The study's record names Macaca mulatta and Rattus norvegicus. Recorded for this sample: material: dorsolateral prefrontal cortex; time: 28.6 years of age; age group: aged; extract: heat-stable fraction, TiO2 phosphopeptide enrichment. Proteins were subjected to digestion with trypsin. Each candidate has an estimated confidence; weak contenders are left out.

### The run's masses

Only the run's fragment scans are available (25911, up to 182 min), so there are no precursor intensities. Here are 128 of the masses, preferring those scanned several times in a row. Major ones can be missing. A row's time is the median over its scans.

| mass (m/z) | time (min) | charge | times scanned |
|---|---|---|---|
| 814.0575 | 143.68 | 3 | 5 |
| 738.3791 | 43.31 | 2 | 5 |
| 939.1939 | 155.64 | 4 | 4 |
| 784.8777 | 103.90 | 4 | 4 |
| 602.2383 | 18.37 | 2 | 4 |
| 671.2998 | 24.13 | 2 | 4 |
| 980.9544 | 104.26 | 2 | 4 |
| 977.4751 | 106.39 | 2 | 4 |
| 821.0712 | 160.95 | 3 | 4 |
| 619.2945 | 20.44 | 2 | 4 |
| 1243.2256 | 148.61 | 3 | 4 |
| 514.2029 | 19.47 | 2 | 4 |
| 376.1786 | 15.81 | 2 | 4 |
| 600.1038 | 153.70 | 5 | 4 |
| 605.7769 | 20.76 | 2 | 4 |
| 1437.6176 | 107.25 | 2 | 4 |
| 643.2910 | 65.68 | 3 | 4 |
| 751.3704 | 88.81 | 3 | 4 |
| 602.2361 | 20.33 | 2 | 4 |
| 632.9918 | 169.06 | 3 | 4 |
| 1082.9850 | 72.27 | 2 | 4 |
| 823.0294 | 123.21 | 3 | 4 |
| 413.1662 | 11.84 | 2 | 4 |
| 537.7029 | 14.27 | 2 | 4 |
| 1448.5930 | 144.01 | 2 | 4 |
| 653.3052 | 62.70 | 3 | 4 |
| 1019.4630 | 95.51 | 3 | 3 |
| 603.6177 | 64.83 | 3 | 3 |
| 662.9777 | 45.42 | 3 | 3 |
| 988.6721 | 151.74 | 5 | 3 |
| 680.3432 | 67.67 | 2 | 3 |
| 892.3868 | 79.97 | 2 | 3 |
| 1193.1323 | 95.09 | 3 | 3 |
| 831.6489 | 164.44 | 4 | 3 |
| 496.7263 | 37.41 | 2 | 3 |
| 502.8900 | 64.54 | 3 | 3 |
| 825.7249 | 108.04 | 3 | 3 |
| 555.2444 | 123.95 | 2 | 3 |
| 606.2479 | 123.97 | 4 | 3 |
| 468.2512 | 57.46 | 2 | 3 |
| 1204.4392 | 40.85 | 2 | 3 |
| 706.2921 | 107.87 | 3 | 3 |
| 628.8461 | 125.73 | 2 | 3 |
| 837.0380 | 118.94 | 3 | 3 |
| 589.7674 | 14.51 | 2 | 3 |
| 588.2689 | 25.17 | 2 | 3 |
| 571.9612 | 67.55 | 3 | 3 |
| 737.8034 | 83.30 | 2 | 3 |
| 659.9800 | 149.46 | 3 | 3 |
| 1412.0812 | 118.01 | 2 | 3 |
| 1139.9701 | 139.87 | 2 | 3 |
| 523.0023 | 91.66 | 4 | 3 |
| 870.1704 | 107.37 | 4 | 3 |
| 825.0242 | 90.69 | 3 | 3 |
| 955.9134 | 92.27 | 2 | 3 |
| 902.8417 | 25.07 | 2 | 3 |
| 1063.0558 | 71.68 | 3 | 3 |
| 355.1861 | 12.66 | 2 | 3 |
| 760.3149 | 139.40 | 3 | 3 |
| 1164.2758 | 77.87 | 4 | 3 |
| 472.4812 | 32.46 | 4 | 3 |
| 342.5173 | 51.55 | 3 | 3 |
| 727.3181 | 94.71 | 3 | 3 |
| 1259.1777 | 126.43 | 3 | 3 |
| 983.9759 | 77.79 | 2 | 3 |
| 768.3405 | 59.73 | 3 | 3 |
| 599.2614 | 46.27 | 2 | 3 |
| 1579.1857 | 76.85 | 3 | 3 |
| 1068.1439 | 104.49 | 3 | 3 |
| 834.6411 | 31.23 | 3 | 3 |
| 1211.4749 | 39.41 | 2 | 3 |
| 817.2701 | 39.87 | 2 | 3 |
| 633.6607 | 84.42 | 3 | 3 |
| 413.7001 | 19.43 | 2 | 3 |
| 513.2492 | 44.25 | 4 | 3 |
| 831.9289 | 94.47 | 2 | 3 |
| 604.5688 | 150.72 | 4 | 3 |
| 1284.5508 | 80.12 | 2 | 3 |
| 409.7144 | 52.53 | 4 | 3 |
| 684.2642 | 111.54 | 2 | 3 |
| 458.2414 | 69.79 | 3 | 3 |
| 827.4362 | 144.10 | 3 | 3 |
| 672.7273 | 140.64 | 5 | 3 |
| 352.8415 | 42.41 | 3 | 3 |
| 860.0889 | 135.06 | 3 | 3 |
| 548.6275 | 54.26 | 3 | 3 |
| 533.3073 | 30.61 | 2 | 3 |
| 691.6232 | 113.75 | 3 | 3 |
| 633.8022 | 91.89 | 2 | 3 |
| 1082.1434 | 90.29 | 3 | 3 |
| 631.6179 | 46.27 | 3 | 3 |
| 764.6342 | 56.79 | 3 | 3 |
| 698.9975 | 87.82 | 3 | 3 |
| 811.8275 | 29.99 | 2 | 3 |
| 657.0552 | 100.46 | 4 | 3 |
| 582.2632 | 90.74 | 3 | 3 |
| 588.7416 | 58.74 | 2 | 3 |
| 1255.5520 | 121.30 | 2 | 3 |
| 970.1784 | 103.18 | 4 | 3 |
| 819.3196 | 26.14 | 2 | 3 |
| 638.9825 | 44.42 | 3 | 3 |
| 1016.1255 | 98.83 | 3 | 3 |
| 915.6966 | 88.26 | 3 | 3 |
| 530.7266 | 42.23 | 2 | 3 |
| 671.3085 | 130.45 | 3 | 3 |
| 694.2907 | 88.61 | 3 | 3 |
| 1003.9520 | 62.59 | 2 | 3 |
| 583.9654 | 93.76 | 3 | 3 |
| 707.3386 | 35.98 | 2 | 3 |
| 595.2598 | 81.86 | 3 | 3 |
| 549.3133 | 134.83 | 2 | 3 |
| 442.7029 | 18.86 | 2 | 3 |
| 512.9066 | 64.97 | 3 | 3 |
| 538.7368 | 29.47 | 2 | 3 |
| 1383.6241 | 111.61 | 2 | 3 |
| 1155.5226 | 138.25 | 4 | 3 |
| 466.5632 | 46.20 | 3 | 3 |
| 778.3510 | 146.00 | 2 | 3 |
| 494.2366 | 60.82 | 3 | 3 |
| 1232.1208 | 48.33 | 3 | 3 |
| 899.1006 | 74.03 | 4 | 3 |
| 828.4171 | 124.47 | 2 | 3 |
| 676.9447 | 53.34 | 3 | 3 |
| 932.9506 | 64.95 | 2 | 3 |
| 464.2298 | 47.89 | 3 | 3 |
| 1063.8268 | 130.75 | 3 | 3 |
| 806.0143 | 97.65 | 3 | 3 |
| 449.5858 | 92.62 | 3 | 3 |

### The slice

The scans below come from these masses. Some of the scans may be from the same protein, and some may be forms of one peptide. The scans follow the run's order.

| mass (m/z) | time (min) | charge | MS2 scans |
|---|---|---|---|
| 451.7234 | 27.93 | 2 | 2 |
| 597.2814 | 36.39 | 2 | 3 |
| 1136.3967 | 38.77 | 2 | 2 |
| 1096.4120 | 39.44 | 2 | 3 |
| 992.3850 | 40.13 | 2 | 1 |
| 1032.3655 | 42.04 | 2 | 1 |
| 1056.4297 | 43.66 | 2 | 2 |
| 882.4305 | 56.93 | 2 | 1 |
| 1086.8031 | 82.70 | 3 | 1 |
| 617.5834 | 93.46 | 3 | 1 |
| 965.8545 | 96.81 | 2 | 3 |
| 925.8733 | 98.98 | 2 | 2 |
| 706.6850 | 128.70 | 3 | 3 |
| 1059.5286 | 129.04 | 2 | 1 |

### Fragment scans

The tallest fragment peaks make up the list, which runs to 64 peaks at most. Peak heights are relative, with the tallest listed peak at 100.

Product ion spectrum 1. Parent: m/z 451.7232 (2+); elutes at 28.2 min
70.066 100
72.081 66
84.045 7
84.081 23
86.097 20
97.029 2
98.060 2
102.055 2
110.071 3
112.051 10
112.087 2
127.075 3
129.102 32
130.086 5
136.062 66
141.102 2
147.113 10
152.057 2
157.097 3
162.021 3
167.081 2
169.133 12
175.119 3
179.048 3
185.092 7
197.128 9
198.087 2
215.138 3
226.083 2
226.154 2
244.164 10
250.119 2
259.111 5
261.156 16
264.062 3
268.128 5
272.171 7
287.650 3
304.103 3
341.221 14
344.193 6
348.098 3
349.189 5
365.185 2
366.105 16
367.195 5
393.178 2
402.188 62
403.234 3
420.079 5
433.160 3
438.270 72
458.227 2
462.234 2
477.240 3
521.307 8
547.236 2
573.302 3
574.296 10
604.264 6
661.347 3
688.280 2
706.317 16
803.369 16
Likeliest peptide: VPST(+79.97)PPPK 95%; alternatively VPS(+79.97)TPPPK 5%
Source protein: SR-related CTD associated factor 1 (SCAF1, A0A5F7ZZI8)
Ion assignments (best match): P immonium = 70.066; y4 = 438.270; V immonium = 72.081; y7++ = 402.188; y1-H2O = 129.102; K-NH3 immonium = 84.081; y6 = 706.317; int. PST(+79.97) = 366.105; y5-H3PO4++ = 261.156; y7 = 803.369; y3 = 341.221; a2 = 169.133; y1 = 147.113; y2 = 244.164; b2 = 197.128; y5-H3PO4 = 521.307; int. PS = 185.092; y1-NH3 = 130.086; b4-H3PO4 = 367.195; int. PS-CO = 157.097; y7-H2O++ = 393.178; int. PS-H2O = 167.081; y2-H2O = 226.154

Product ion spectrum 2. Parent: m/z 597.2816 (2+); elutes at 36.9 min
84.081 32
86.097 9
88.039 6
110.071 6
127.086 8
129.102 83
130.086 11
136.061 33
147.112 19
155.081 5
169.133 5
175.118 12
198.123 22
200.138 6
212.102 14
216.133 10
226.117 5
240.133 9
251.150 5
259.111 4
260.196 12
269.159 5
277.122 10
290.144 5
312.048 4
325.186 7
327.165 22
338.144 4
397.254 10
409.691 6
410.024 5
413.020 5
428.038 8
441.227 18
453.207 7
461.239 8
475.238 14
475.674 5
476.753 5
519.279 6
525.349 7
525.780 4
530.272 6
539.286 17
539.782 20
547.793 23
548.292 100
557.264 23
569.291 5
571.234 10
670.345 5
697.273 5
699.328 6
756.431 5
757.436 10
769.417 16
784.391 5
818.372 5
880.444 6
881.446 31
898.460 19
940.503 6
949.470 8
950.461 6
Likeliest peptide: S(+79.97)KEEDKHLK 99%
Source protein: Osteopontin isoform a (SPP1, F7F5M6)
Ion assignments: prec-H3PO4++ = 548.292; y1-H2O = 129.102; K-NH3 immonium = 84.081; b3-H3PO4 = 327.165; b2-H3PO4 = 198.123; y1 = 147.112; y7 = 898.460; y6 = 769.417; b8-H3PO4++ = 475.238; y2 = 260.196; y1-NH3 = 130.086; y3 = 397.254; b5-H3PO4 = 571.234; L/I immonium = 86.097; b8-H3PO4 = 949.470; y4 = 525.349; y7-H2O = 880.444; H immonium = 110.071; D immonium = 88.039; b6-H3PO4 = 699.328; int. HL = 251.150

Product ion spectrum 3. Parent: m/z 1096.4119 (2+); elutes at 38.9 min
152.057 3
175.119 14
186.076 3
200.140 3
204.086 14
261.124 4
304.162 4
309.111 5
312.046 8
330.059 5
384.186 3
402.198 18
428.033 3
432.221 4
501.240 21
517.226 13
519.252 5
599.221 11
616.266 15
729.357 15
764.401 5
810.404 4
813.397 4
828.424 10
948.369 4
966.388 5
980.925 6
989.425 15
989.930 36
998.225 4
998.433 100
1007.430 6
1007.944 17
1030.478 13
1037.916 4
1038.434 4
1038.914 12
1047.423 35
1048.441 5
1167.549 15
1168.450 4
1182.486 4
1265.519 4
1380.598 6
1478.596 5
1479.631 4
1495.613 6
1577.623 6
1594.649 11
Likeliest peptide: KASDDS(+79.97)NEHSDVIDS(+79.97)QER 99%
Source protein: Osteopontin isoform a (SPP1, F7F5M6)
Ion assignments: prec-H3PO4++ = 1047.423; y4-H3PO4 = 501.240; b4 = 402.198; y6-H3PO4 = 729.357; y5-H3PO4 = 616.266; y10-H3PO4 = 1167.549; y1 = 175.119; b5 = 517.226; y9-H3PO4 = 1030.478; y4 = 599.221; y7-H3PO4 = 828.424; b14-H3PO4 = 1495.613; y13-H3PO4 = 1577.623; b13-H3PO4 = 1380.598; b13 = 1478.596; b9-H3PO4 = 966.388; y2 = 304.162; b11-H3PO4 = 1168.450; y3 = 432.221; y10 = 1265.519; b4-H2O = 384.186; b2 = 200.140

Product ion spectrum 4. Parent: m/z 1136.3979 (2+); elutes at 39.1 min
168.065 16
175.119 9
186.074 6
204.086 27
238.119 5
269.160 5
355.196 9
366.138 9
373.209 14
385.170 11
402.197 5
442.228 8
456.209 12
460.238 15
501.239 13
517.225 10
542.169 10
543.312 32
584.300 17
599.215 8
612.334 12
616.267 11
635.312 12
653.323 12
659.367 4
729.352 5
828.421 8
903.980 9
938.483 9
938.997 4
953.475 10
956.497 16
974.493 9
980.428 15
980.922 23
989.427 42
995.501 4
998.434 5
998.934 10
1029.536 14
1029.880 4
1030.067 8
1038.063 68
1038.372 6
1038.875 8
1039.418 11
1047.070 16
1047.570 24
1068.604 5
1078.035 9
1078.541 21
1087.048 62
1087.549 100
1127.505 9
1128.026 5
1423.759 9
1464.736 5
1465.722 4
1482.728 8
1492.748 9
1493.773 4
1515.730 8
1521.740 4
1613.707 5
Likeliest peptide: KASDDS(+79.97)NEHS(+79.97)DVIDS(+79.97)QER 30%; alternatively another sequence or form 70%
Source protein: Osteopontin isoform a (SPP1, F7F5M6), if the peptide is right
Ion assignments: y4-H3PO4 = 501.239; y5-H3PO4 = 616.267; b4-NH3 = 385.170; b5 = 517.225; y1 = 175.119; y4 = 599.215; y7-H3PO4 = 828.421; b3-H2O = 269.160; b4 = 402.197; y6-H3PO4 = 729.352

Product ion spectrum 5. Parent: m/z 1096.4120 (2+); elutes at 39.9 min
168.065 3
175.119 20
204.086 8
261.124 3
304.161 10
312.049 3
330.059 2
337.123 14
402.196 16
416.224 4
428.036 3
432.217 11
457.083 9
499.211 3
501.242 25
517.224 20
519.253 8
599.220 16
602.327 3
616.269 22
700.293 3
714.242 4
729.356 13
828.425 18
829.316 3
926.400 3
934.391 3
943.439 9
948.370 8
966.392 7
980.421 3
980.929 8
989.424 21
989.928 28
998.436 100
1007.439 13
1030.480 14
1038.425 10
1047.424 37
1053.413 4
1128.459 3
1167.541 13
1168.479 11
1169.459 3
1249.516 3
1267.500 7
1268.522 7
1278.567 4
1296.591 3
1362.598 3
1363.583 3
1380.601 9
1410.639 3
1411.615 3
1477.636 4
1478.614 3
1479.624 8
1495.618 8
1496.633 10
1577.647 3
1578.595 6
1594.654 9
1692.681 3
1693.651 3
The same precursor as scan 3. The peaks in common include that scan's b4, b5, y1, y2, y3 and y4.
Likeliest peptide: KASDDS(+79.97)NEHSDVIDS(+79.97)QER 98%
Source protein: Osteopontin isoform a (SPP1, F7F5M6)
Ion assignments: prec-H3PO4++ = 1047.424; y4-H3PO4 = 501.242; y5-H3PO4 = 616.269; y1 = 175.119; b5 = 517.224; y7-H3PO4 = 828.425; y4 = 599.220; b4 = 402.196; y9-H3PO4 = 1030.480; y10-H3PO4 = 1167.541; y6-H3PO4 = 729.356; y3 = 432.217; y2 = 304.161; b14-H3PO4 isotope = 1496.633; y8-H3PO4 = 943.439; b13-H3PO4 = 1380.601; b14-H3PO4 = 1495.618; b9-H3PO4 = 966.392; b12-H3PO4 = 1267.500; b10-H3PO4 = 1053.413; y5 = 714.242; b8-H3PO4 = 829.316; y11-H3PO4 = 1296.591; y7 = 926.400; y14-H3PO4 = 1692.681; b7-H3PO4 = 700.293; y12-H3PO4 = 1410.639; y9 = 1128.459; y13-H3PO4 = 1577.647; b5-H2O = 499.211

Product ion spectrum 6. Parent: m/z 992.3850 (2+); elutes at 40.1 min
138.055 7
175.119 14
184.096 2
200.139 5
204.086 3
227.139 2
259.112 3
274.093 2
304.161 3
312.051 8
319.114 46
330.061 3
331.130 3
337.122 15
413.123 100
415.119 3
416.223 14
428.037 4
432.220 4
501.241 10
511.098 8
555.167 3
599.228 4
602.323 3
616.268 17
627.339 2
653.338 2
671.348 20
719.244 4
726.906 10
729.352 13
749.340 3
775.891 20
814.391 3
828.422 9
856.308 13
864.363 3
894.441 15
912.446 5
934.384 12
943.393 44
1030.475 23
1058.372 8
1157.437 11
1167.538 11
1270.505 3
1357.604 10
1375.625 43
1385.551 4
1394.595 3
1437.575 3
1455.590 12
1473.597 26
Compared with scan 3, the neutral mass is about 208.05 Da lighter. The peaks in common include scan 3's y1, y2, y3 and y4.
Likeliest peptide: ASDDSNEHSDVIDS(+79.97)QER 99%
Source protein: Osteopontin isoform a (SPP1, F7F5M6)
Ion assignments: prec-H3PO4++ = 943.393; y9-H3PO4 = 1030.475; y5-H3PO4 = 616.268; y1 = 175.119; b8 = 856.308; y6-H3PO4 = 729.352; y10-H3PO4 = 1167.538; b11 = 1157.437; y4-H3PO4 = 501.241; y7-H3PO4 = 828.422; b10 = 1058.372; b13 = 1385.551; y3 = 432.220; b7 = 719.244; y4 = 599.228; b12 = 1270.505; y2 = 304.161; y15-H3PO4++ = 864.363; y13-H3PO4++ = 749.340

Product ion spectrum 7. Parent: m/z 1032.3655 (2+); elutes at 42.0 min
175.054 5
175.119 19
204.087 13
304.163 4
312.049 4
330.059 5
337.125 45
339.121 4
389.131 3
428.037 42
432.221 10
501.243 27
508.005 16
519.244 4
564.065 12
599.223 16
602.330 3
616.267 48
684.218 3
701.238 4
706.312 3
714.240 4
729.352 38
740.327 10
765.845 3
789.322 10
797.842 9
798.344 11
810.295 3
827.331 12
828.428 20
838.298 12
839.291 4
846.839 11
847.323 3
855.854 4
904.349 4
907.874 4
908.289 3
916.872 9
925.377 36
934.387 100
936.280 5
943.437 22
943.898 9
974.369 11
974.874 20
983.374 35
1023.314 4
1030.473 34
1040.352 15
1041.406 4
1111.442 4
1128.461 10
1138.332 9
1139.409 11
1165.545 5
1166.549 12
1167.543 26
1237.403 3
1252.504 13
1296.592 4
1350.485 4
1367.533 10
Relative to scan 6, the neutral mass is about 79.96 Da heavier. Shared peaks include that scan's y1, y2, y3 and y4. Moved by the same mass: scan 6's b8 to 936.280, b10 to 1138.332, b11 to 1237.403, b12 to 1350.485.
Likeliest peptide: ASDDS(+79.97)NEHSDVIDS(+79.97)QER 99%
Source protein: Osteopontin isoform a (SPP1, F7F5M6)
Ion assignments: y5-H3PO4 = 616.267; y6-H3PO4 = 729.352; prec-H3PO4++ = 983.374; y9-H3PO4 = 1030.473; y4-H3PO4 = 501.243; y10-H3PO4 = 1167.543; y8-H3PO4 = 943.437; y7-H3PO4 = 828.428; y1 = 175.119; y4 = 599.223; b10-H3PO4 = 1040.352; b12-H3PO4 = 1252.504; y13++ = 838.298; y6 = 827.331; b11-H3PO4 = 1139.409; y14-H3PO4++ = 846.839; y9 = 1128.461; y3 = 432.221; y13-H3PO4++ = 789.322; b13-H3PO4 = 1367.533; b10 = 1138.332; b8 = 936.280; b7-H3PO4 = 701.238; y15-H3PO4++ = 904.349; y8 = 1041.406; y2 = 304.163; y11-H3PO4 = 1296.592; b12 = 1350.485; b9 = 1023.314; y9-NH3 = 1111.442; y5 = 714.240; b11 = 1237.403; y6-NH3 = 810.295; b4 = 389.131

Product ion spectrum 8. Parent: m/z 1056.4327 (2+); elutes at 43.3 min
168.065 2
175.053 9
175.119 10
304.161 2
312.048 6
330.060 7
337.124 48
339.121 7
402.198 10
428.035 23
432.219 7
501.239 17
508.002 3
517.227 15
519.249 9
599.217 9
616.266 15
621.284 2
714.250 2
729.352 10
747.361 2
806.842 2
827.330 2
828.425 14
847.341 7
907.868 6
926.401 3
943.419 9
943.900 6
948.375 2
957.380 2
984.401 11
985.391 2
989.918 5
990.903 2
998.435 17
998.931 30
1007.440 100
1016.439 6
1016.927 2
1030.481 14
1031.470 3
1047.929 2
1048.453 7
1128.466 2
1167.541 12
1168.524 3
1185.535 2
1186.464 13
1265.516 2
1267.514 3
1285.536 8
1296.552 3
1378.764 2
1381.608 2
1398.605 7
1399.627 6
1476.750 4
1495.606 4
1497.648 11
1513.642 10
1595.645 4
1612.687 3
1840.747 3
Compared with scan 3, this peptide measures about 79.96 Da lighter. The peaks in common include that scan's b4, b5, y1, y2, y3, y4 and y10.
Likeliest peptide: KASDDSNEHSDVIDS(+79.97)QER 99%
Source protein: Osteopontin isoform a (SPP1, F7F5M6)
Ion assignments: prec-H3PO4++ = 1007.440; y4-H3PO4 = 501.239; b5 = 517.227; y5-H3PO4 = 616.266; y7-H3PO4 = 828.425; y9-H3PO4 = 1030.481; b11 = 1186.464; y10-H3PO4 = 1167.541; y13-H3PO4 = 1497.648; b9 = 984.401; b14 = 1513.642; b4 = 402.198; y6-H3PO4 = 729.352; y1 = 175.119; y4 = 599.217; b12 = 1285.536; b13 = 1398.605; y3 = 432.219; b8 = 847.341; y16-H3PO4++ = 907.868; b14-H2O = 1495.606; y13 = 1595.645; b12-H2O = 1267.514; y14-H3PO4 = 1612.687; y7 = 926.401; y9 = 1128.466; prec-NH3++ = 1047.929; y2 = 304.161; b13-NH3 = 1381.608; y10 = 1265.516; y14-H3PO4++ = 806.842; y6 = 827.330; y5 = 714.250

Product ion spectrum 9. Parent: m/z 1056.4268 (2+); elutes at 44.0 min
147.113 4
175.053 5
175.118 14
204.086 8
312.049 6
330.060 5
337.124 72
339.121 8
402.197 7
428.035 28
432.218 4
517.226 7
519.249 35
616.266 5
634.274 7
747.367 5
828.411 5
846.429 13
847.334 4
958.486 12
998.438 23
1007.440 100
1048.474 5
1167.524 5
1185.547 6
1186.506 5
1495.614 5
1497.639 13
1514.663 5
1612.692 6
The same precursor as scan 8. A modification may sit on another residue here, which would move the fragments between the two sites. Shared peaks include scan 8's b4, b5, y1 and y3.
Likeliest peptide: KASDDS(+79.97)NEHSDVIDSQER 50%; alternatively KASDDSNEHS(+79.97)DVIDSQER 45%
Source protein: Osteopontin isoform a (SPP1, F7F5M6)
Ion assignments (best match): prec-H3PO4++ = 1007.440; y4 = 519.249; y1 = 175.118; y13-H3PO4 = 1497.639; y7 = 846.429; y5 = 634.274; b4 = 402.197; b5 = 517.226; y10 = 1185.547; y14-H3PO4 = 1612.692; b14-H3PO4 = 1495.614; y9 = 1048.474; y5-H2O = 616.266; y7-H2O = 828.411; y6 = 747.367; y10-H2O = 1167.524; y3 = 432.218

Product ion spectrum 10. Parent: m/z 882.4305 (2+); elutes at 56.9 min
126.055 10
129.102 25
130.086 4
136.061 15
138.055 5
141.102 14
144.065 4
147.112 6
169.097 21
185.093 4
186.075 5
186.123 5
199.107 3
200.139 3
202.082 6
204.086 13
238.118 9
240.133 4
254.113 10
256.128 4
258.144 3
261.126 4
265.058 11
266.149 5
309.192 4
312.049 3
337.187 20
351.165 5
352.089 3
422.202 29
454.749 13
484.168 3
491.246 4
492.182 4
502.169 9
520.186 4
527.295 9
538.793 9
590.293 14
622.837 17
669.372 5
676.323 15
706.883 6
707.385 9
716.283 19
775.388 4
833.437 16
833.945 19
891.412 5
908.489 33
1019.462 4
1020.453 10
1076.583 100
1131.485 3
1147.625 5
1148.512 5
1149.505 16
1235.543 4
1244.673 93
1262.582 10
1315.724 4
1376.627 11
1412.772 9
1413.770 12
Likeliest peptide: S(+79.97)PSPAPAPAPAAAAGPPTR 55%; alternatively SPS(+79.97)PAPAPAPAAAAGPPTR 45%
Source protein: SR-related CTD associated factor 1 (SCAF1, A0A5F7ZZI8)
Ion assignments (best match): y12 = 1076.583; y14 = 1244.673; y10 = 908.489; b5-H3PO4 = 422.202; int. PA = 169.097; int. PAPA = 337.187; prec-H3PO4++ isotope = 833.945; y14++ = 622.837; prec-H3PO4++ = 833.437; int. PA-CO = 141.102; b7-H3PO4 = 590.293; y10++ = 454.749; y16 isotope = 1413.770; b2 = 265.058; b3-H3PO4 = 254.113; int. SPA-H2O = 238.118; b5-H2O = 502.169; y16++ isotope = 707.385; y5 = 527.295; y12++ = 538.793; y16 = 1412.772; y16++ = 706.883; y13 = 1147.625; y7 = 669.372; int. PAP = 266.149; b13-H2O = 1148.512; b4-H3PO4 = 351.165; int. APA = 240.133; a5 = 492.182; int. PS = 185.093; b5 = 520.186; int. SPA = 256.128; y15 = 1315.724; int. PT = 199.107; b3 = 352.089
Probably mixed in: NSGQNLEEDVGQSEQK [z=2] - y1 = 147.112; b2 = 202.082; y4 = 491.246; y6 = 676.323; y7 = 775.388; y9 = 1019.462

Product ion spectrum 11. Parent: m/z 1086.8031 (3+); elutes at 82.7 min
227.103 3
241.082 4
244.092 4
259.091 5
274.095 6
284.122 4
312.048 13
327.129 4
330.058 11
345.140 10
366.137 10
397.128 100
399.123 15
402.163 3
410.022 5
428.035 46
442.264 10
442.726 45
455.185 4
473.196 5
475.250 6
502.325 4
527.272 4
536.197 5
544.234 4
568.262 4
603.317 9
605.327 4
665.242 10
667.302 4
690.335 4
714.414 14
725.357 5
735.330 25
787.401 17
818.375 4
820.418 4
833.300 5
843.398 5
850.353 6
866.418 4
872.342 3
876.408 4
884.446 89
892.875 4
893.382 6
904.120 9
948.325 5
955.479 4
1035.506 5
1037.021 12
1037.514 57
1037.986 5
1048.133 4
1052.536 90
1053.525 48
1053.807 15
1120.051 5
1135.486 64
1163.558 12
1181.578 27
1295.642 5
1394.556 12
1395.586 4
Likeliest peptide: GEGES(+79.97)PPVN(+0.98)GTDEAAGATGDAIEPAPPSQGAEAK 90%
Source protein: MARCKS-related protein (MARCKSL1, F6RIS3)
Ion assignments: y11 = 1052.536; y9 = 884.446; y9++ = 442.726; y12 = 1181.578; b8-H3PO4 = 735.330; y8 = 787.401; b15-H3PO4 = 1394.556; y12-H2O = 1163.558; int. ATGD = 345.140; y6 = 603.317; y5 = 475.250; b9-H3PO4 = 850.353; b9 = 948.325; b8 = 833.300; y11-NH3 = 1035.506; y10 = 955.479; b3 = 244.092; y7 = 690.335

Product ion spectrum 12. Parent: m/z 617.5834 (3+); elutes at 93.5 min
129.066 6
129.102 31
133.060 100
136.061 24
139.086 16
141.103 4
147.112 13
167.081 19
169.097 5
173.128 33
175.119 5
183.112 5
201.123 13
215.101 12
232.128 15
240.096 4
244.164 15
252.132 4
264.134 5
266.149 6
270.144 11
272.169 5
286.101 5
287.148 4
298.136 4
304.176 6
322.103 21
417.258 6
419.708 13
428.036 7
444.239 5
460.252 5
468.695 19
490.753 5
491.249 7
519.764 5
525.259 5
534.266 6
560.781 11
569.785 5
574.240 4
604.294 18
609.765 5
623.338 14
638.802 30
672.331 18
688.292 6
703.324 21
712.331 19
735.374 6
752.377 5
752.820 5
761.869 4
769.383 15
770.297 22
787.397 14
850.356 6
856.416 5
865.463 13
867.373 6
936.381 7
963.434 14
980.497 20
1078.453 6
Likeliest peptide: FRIS(+79.97)HELDSASS(+79.97)EVN 50%; alternatively FRIS(+79.97)HELDSAS(+79.97)SEVN 35%; alternatively FRIS(+79.97)HELDS(+79.97)ASSEVN 15%
Source protein: Osteopontin isoform a (SPP1, F7F5M6)
Ion assignments (best match): y1 = 133.060; b8-H3PO4 = 980.497; y2 = 232.128; b5-H3PO4 = 623.338; b7 = 963.434; b7-H3PO4 = 865.463; y2-NH3 = 215.101; b8-H3PO4++ isotope = 491.249; b6 = 850.356; b2 = 304.176; b9-H3PO4++ = 534.266; b8 = 1078.453; b3 = 417.258; b8-H3PO4++ = 490.753; b10-H3PO4++ = 569.785; b10-H2O++ = 609.765; b6-H3PO4 = 752.377; b2-NH3 = 287.148; b9-H2O++ = 574.240

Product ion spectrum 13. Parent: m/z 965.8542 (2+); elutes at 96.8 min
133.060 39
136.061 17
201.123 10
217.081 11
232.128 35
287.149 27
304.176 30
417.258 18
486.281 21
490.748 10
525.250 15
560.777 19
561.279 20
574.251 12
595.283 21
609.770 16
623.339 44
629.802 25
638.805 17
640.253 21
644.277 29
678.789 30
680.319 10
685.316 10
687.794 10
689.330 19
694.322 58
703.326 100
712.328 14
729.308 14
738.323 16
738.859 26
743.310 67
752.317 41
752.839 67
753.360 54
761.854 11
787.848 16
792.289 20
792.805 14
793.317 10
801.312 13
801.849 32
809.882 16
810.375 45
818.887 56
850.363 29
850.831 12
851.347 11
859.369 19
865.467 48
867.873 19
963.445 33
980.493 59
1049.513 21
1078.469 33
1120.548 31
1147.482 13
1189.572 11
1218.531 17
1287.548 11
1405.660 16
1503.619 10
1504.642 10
Likeliest peptide: FRIS(+79.97)HELDS(+79.97)AS(+79.97)SEVN 50%; alternatively FRIS(+79.97)HELDS(+79.97)ASS(+79.97)EVN 45%
Source protein: Osteopontin isoform a (SPP1, F7F5M6)
Ion assignments (best match): b8-H3PO4 = 980.493; b7-H3PO4 = 865.467; b5-H3PO4 = 623.339; y1 = 133.060; y2 = 232.128; b7 = 963.445; b8 = 1078.469; b2 = 304.176; b6 = 850.363; b2-NH3 = 287.149; b4-H3PO4 = 486.281; b3 = 417.258; b10-H3PO4 = 1218.531; b10-H3PO4++ = 609.770; b13-H3PO4++ = 801.312; b9-H3PO4 = 1147.482; b14-H3PO4++ = 850.831; b9-H3PO4++ = 574.251; b8-H3PO4++ = 490.748

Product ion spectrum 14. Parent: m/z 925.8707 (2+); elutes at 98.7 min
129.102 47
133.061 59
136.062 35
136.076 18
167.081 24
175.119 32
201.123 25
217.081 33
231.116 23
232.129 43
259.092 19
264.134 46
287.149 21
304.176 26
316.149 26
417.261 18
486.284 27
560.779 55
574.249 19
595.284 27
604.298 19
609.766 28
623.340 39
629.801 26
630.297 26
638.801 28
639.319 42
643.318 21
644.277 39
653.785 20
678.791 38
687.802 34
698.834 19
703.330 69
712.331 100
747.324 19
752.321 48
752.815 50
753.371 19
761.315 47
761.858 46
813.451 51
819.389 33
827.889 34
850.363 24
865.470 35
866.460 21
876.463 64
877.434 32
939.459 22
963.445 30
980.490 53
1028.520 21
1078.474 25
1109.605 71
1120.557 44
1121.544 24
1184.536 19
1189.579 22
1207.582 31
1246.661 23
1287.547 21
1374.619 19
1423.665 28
Likeliest peptide: FRIS(+79.97)HELDS(+79.97)ASSEVN 95%
Source protein: Osteopontin isoform a (SPP1, F7F5M6)
Ion assignments: y1 = 133.061; b8-H3PO4 = 980.490; b13-H3PO4++ = 761.315; y2 = 232.129; b5-H3PO4 = 623.340; b7-H3PO4 = 865.470; b7 = 963.445; b10-H3PO4++ = 609.766; b4-H3PO4 = 486.284; int. SEV = 316.149; b2 = 304.176; b8 = 1078.474; b6 = 850.363; b2-NH3 = 287.149; b9-H3PO4++ = 574.249; b3 = 417.261

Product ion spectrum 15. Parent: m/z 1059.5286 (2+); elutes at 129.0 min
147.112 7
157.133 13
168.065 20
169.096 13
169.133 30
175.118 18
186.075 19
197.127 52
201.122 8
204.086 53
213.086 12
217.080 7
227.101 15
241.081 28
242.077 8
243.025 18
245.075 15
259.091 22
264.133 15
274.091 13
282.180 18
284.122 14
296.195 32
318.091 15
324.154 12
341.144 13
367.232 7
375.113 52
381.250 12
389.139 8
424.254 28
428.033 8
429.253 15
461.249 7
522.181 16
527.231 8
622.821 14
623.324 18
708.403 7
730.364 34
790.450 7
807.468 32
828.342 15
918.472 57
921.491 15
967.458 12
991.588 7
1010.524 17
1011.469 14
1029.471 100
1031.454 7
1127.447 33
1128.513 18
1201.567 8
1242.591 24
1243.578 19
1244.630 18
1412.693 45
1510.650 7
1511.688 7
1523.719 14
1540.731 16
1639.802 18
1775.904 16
Likeliest peptide: AIPVVQGLNVPSDWDS(+79.97)RGK 90%
Source protein: Osteopontin isoform a (SPP1, F7F5M6)
Ion assignments: y9-H3PO4 = 1029.471; y17-H3PO4++ = 918.472; y13-H3PO4 = 1412.693; y6-H3PO4 = 730.364; y9 = 1127.447; int. PVV = 296.195; int. PVVQ = 424.254; y15-H3PO4 = 1639.802; b3 = 282.180; prec-H3PO4++ = 1010.524; y14-H3PO4 = 1540.731; y6 = 828.342; y4-H3PO4 = 429.253; a2 = 157.133; y17++ = 967.458; b4 = 381.250; y4 = 527.231; y1 = 147.112; b10 = 991.588; y13 = 1510.650

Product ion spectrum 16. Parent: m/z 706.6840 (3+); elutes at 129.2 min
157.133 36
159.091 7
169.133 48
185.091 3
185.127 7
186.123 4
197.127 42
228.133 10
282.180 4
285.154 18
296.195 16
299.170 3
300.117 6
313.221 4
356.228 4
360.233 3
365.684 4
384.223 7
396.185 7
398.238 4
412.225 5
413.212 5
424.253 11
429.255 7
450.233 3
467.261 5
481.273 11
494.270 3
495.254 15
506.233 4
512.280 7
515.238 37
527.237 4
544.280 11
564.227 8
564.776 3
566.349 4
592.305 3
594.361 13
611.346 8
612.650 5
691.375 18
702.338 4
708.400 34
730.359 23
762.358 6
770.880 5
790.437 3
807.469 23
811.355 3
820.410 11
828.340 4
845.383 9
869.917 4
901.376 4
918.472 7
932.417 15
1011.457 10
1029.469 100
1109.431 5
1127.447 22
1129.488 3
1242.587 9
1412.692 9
Same neutral mass as scan 15, in a different charge state and at about the same time. Recurring here: scan 15's b3, y4, y6 and y9.
Likeliest peptide: AIPVVQGLNVPSDWDS(+79.97)RGK 99%
Source protein: Osteopontin isoform a (SPP1, F7F5M6)
Ion assignments: y9-H3PO4 = 1029.469; int. PV-CO = 169.133; int. PV = 197.127; y9-H3PO4++ = 515.238; a2 = 157.133; y6-H3PO4 = 730.359; y9 = 1127.447; int. VQG = 285.154; int. PVV = 296.195; y8-H3PO4 = 932.417; int. PVVQGL = 594.361; y15-H3PO4++ = 820.410; y5-H3PO4 = 544.280; int. PVVQG = 481.273; int. PVVQ = 424.253; int. VQ = 228.133; y11-H3PO4 = 1242.587; y7-H3PO4 = 845.383; y13-H3PO4 = 1412.692; y9++ = 564.227; b2 = 185.127; y4-H3PO4 = 429.255; y17-H3PO4++ = 918.472; int. VVQG = 384.223; W immonium = 159.091; int. PSD = 300.117; y14-H3PO4++ = 770.880; int. QGLN = 413.212; y9-H2O = 1109.431; y6-H3PO4++ = 365.684; y4 = 527.237; y2-H2O = 186.123; b3 = 282.180; int. VQGL = 398.238; y6 = 828.340; int. QGL = 299.170; y14-NH3++ = 811.355; int. PS = 185.091; y10-H3PO4++ = 564.776; y3 = 360.233

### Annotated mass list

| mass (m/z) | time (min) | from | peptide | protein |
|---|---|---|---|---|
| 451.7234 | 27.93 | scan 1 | VPST(+79.97)PPPK (site uncertain) | SCAF1 |
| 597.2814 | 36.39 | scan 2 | S(+79.97)KEEDKHLK | SPP1 |
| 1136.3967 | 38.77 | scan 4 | KASDDS(+79.97)NEHS(+79.97)DVIDS(+79.97)QER (only a guess) | SPP1, if the peptide is right |
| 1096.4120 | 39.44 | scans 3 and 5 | KASDDS(+79.97)NEHSDVIDS(+79.97)QER | SPP1 |
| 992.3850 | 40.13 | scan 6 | ASDDSNEHSDVIDS(+79.97)QER | SPP1 |
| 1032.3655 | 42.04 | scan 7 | ASDDS(+79.97)NEHSDVIDS(+79.97)QER | SPP1 |
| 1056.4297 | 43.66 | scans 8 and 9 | KASDDSNEHSDVIDS(+79.97)QER | SPP1 |
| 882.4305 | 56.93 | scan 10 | S(+79.97)PSPAPAPAPAAAAGPPTR (site uncertain) | SCAF1 |
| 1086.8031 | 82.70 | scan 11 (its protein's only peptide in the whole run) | GEGES(+79.97)PPVN(+0.98)GTDEAAGATGDAIEPAPPSQGAEAK | MARCKSL1 (rests on one peptide) |
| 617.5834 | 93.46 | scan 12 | FRIS(+79.97)HELDSASS(+79.97)EVN (site uncertain) | SPP1 |
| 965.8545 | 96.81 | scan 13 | FRIS(+79.97)HELDS(+79.97)AS(+79.97)SEVN (site uncertain) | SPP1 |
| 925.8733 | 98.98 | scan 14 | FRIS(+79.97)HELDS(+79.97)ASSEVN | SPP1 |
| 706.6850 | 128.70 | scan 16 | AIPVVQGLNVPSDWDS(+79.97)RGK | SPP1 |
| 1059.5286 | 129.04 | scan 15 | AIPVVQGLNVPSDWDS(+79.97)RGK | SPP1 |

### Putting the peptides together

- Scans 1 and 10: 2 peptides of SR-related CTD associated factor 1 (SCAF1, A0A5F7ZZI8). These scans cover residues 409-427 and 882-889 of its 1399 residues.
- Scans 2, 3, 5, 6, 7, 8, 9, 12, 13, 14, 15 and 16: 5 peptides of Osteopontin isoform a (SPP1, F7F5M6). These scans cover residues 204-222, 249-266 and 291-314 of its 314 residues. Scan 4 may belong here too.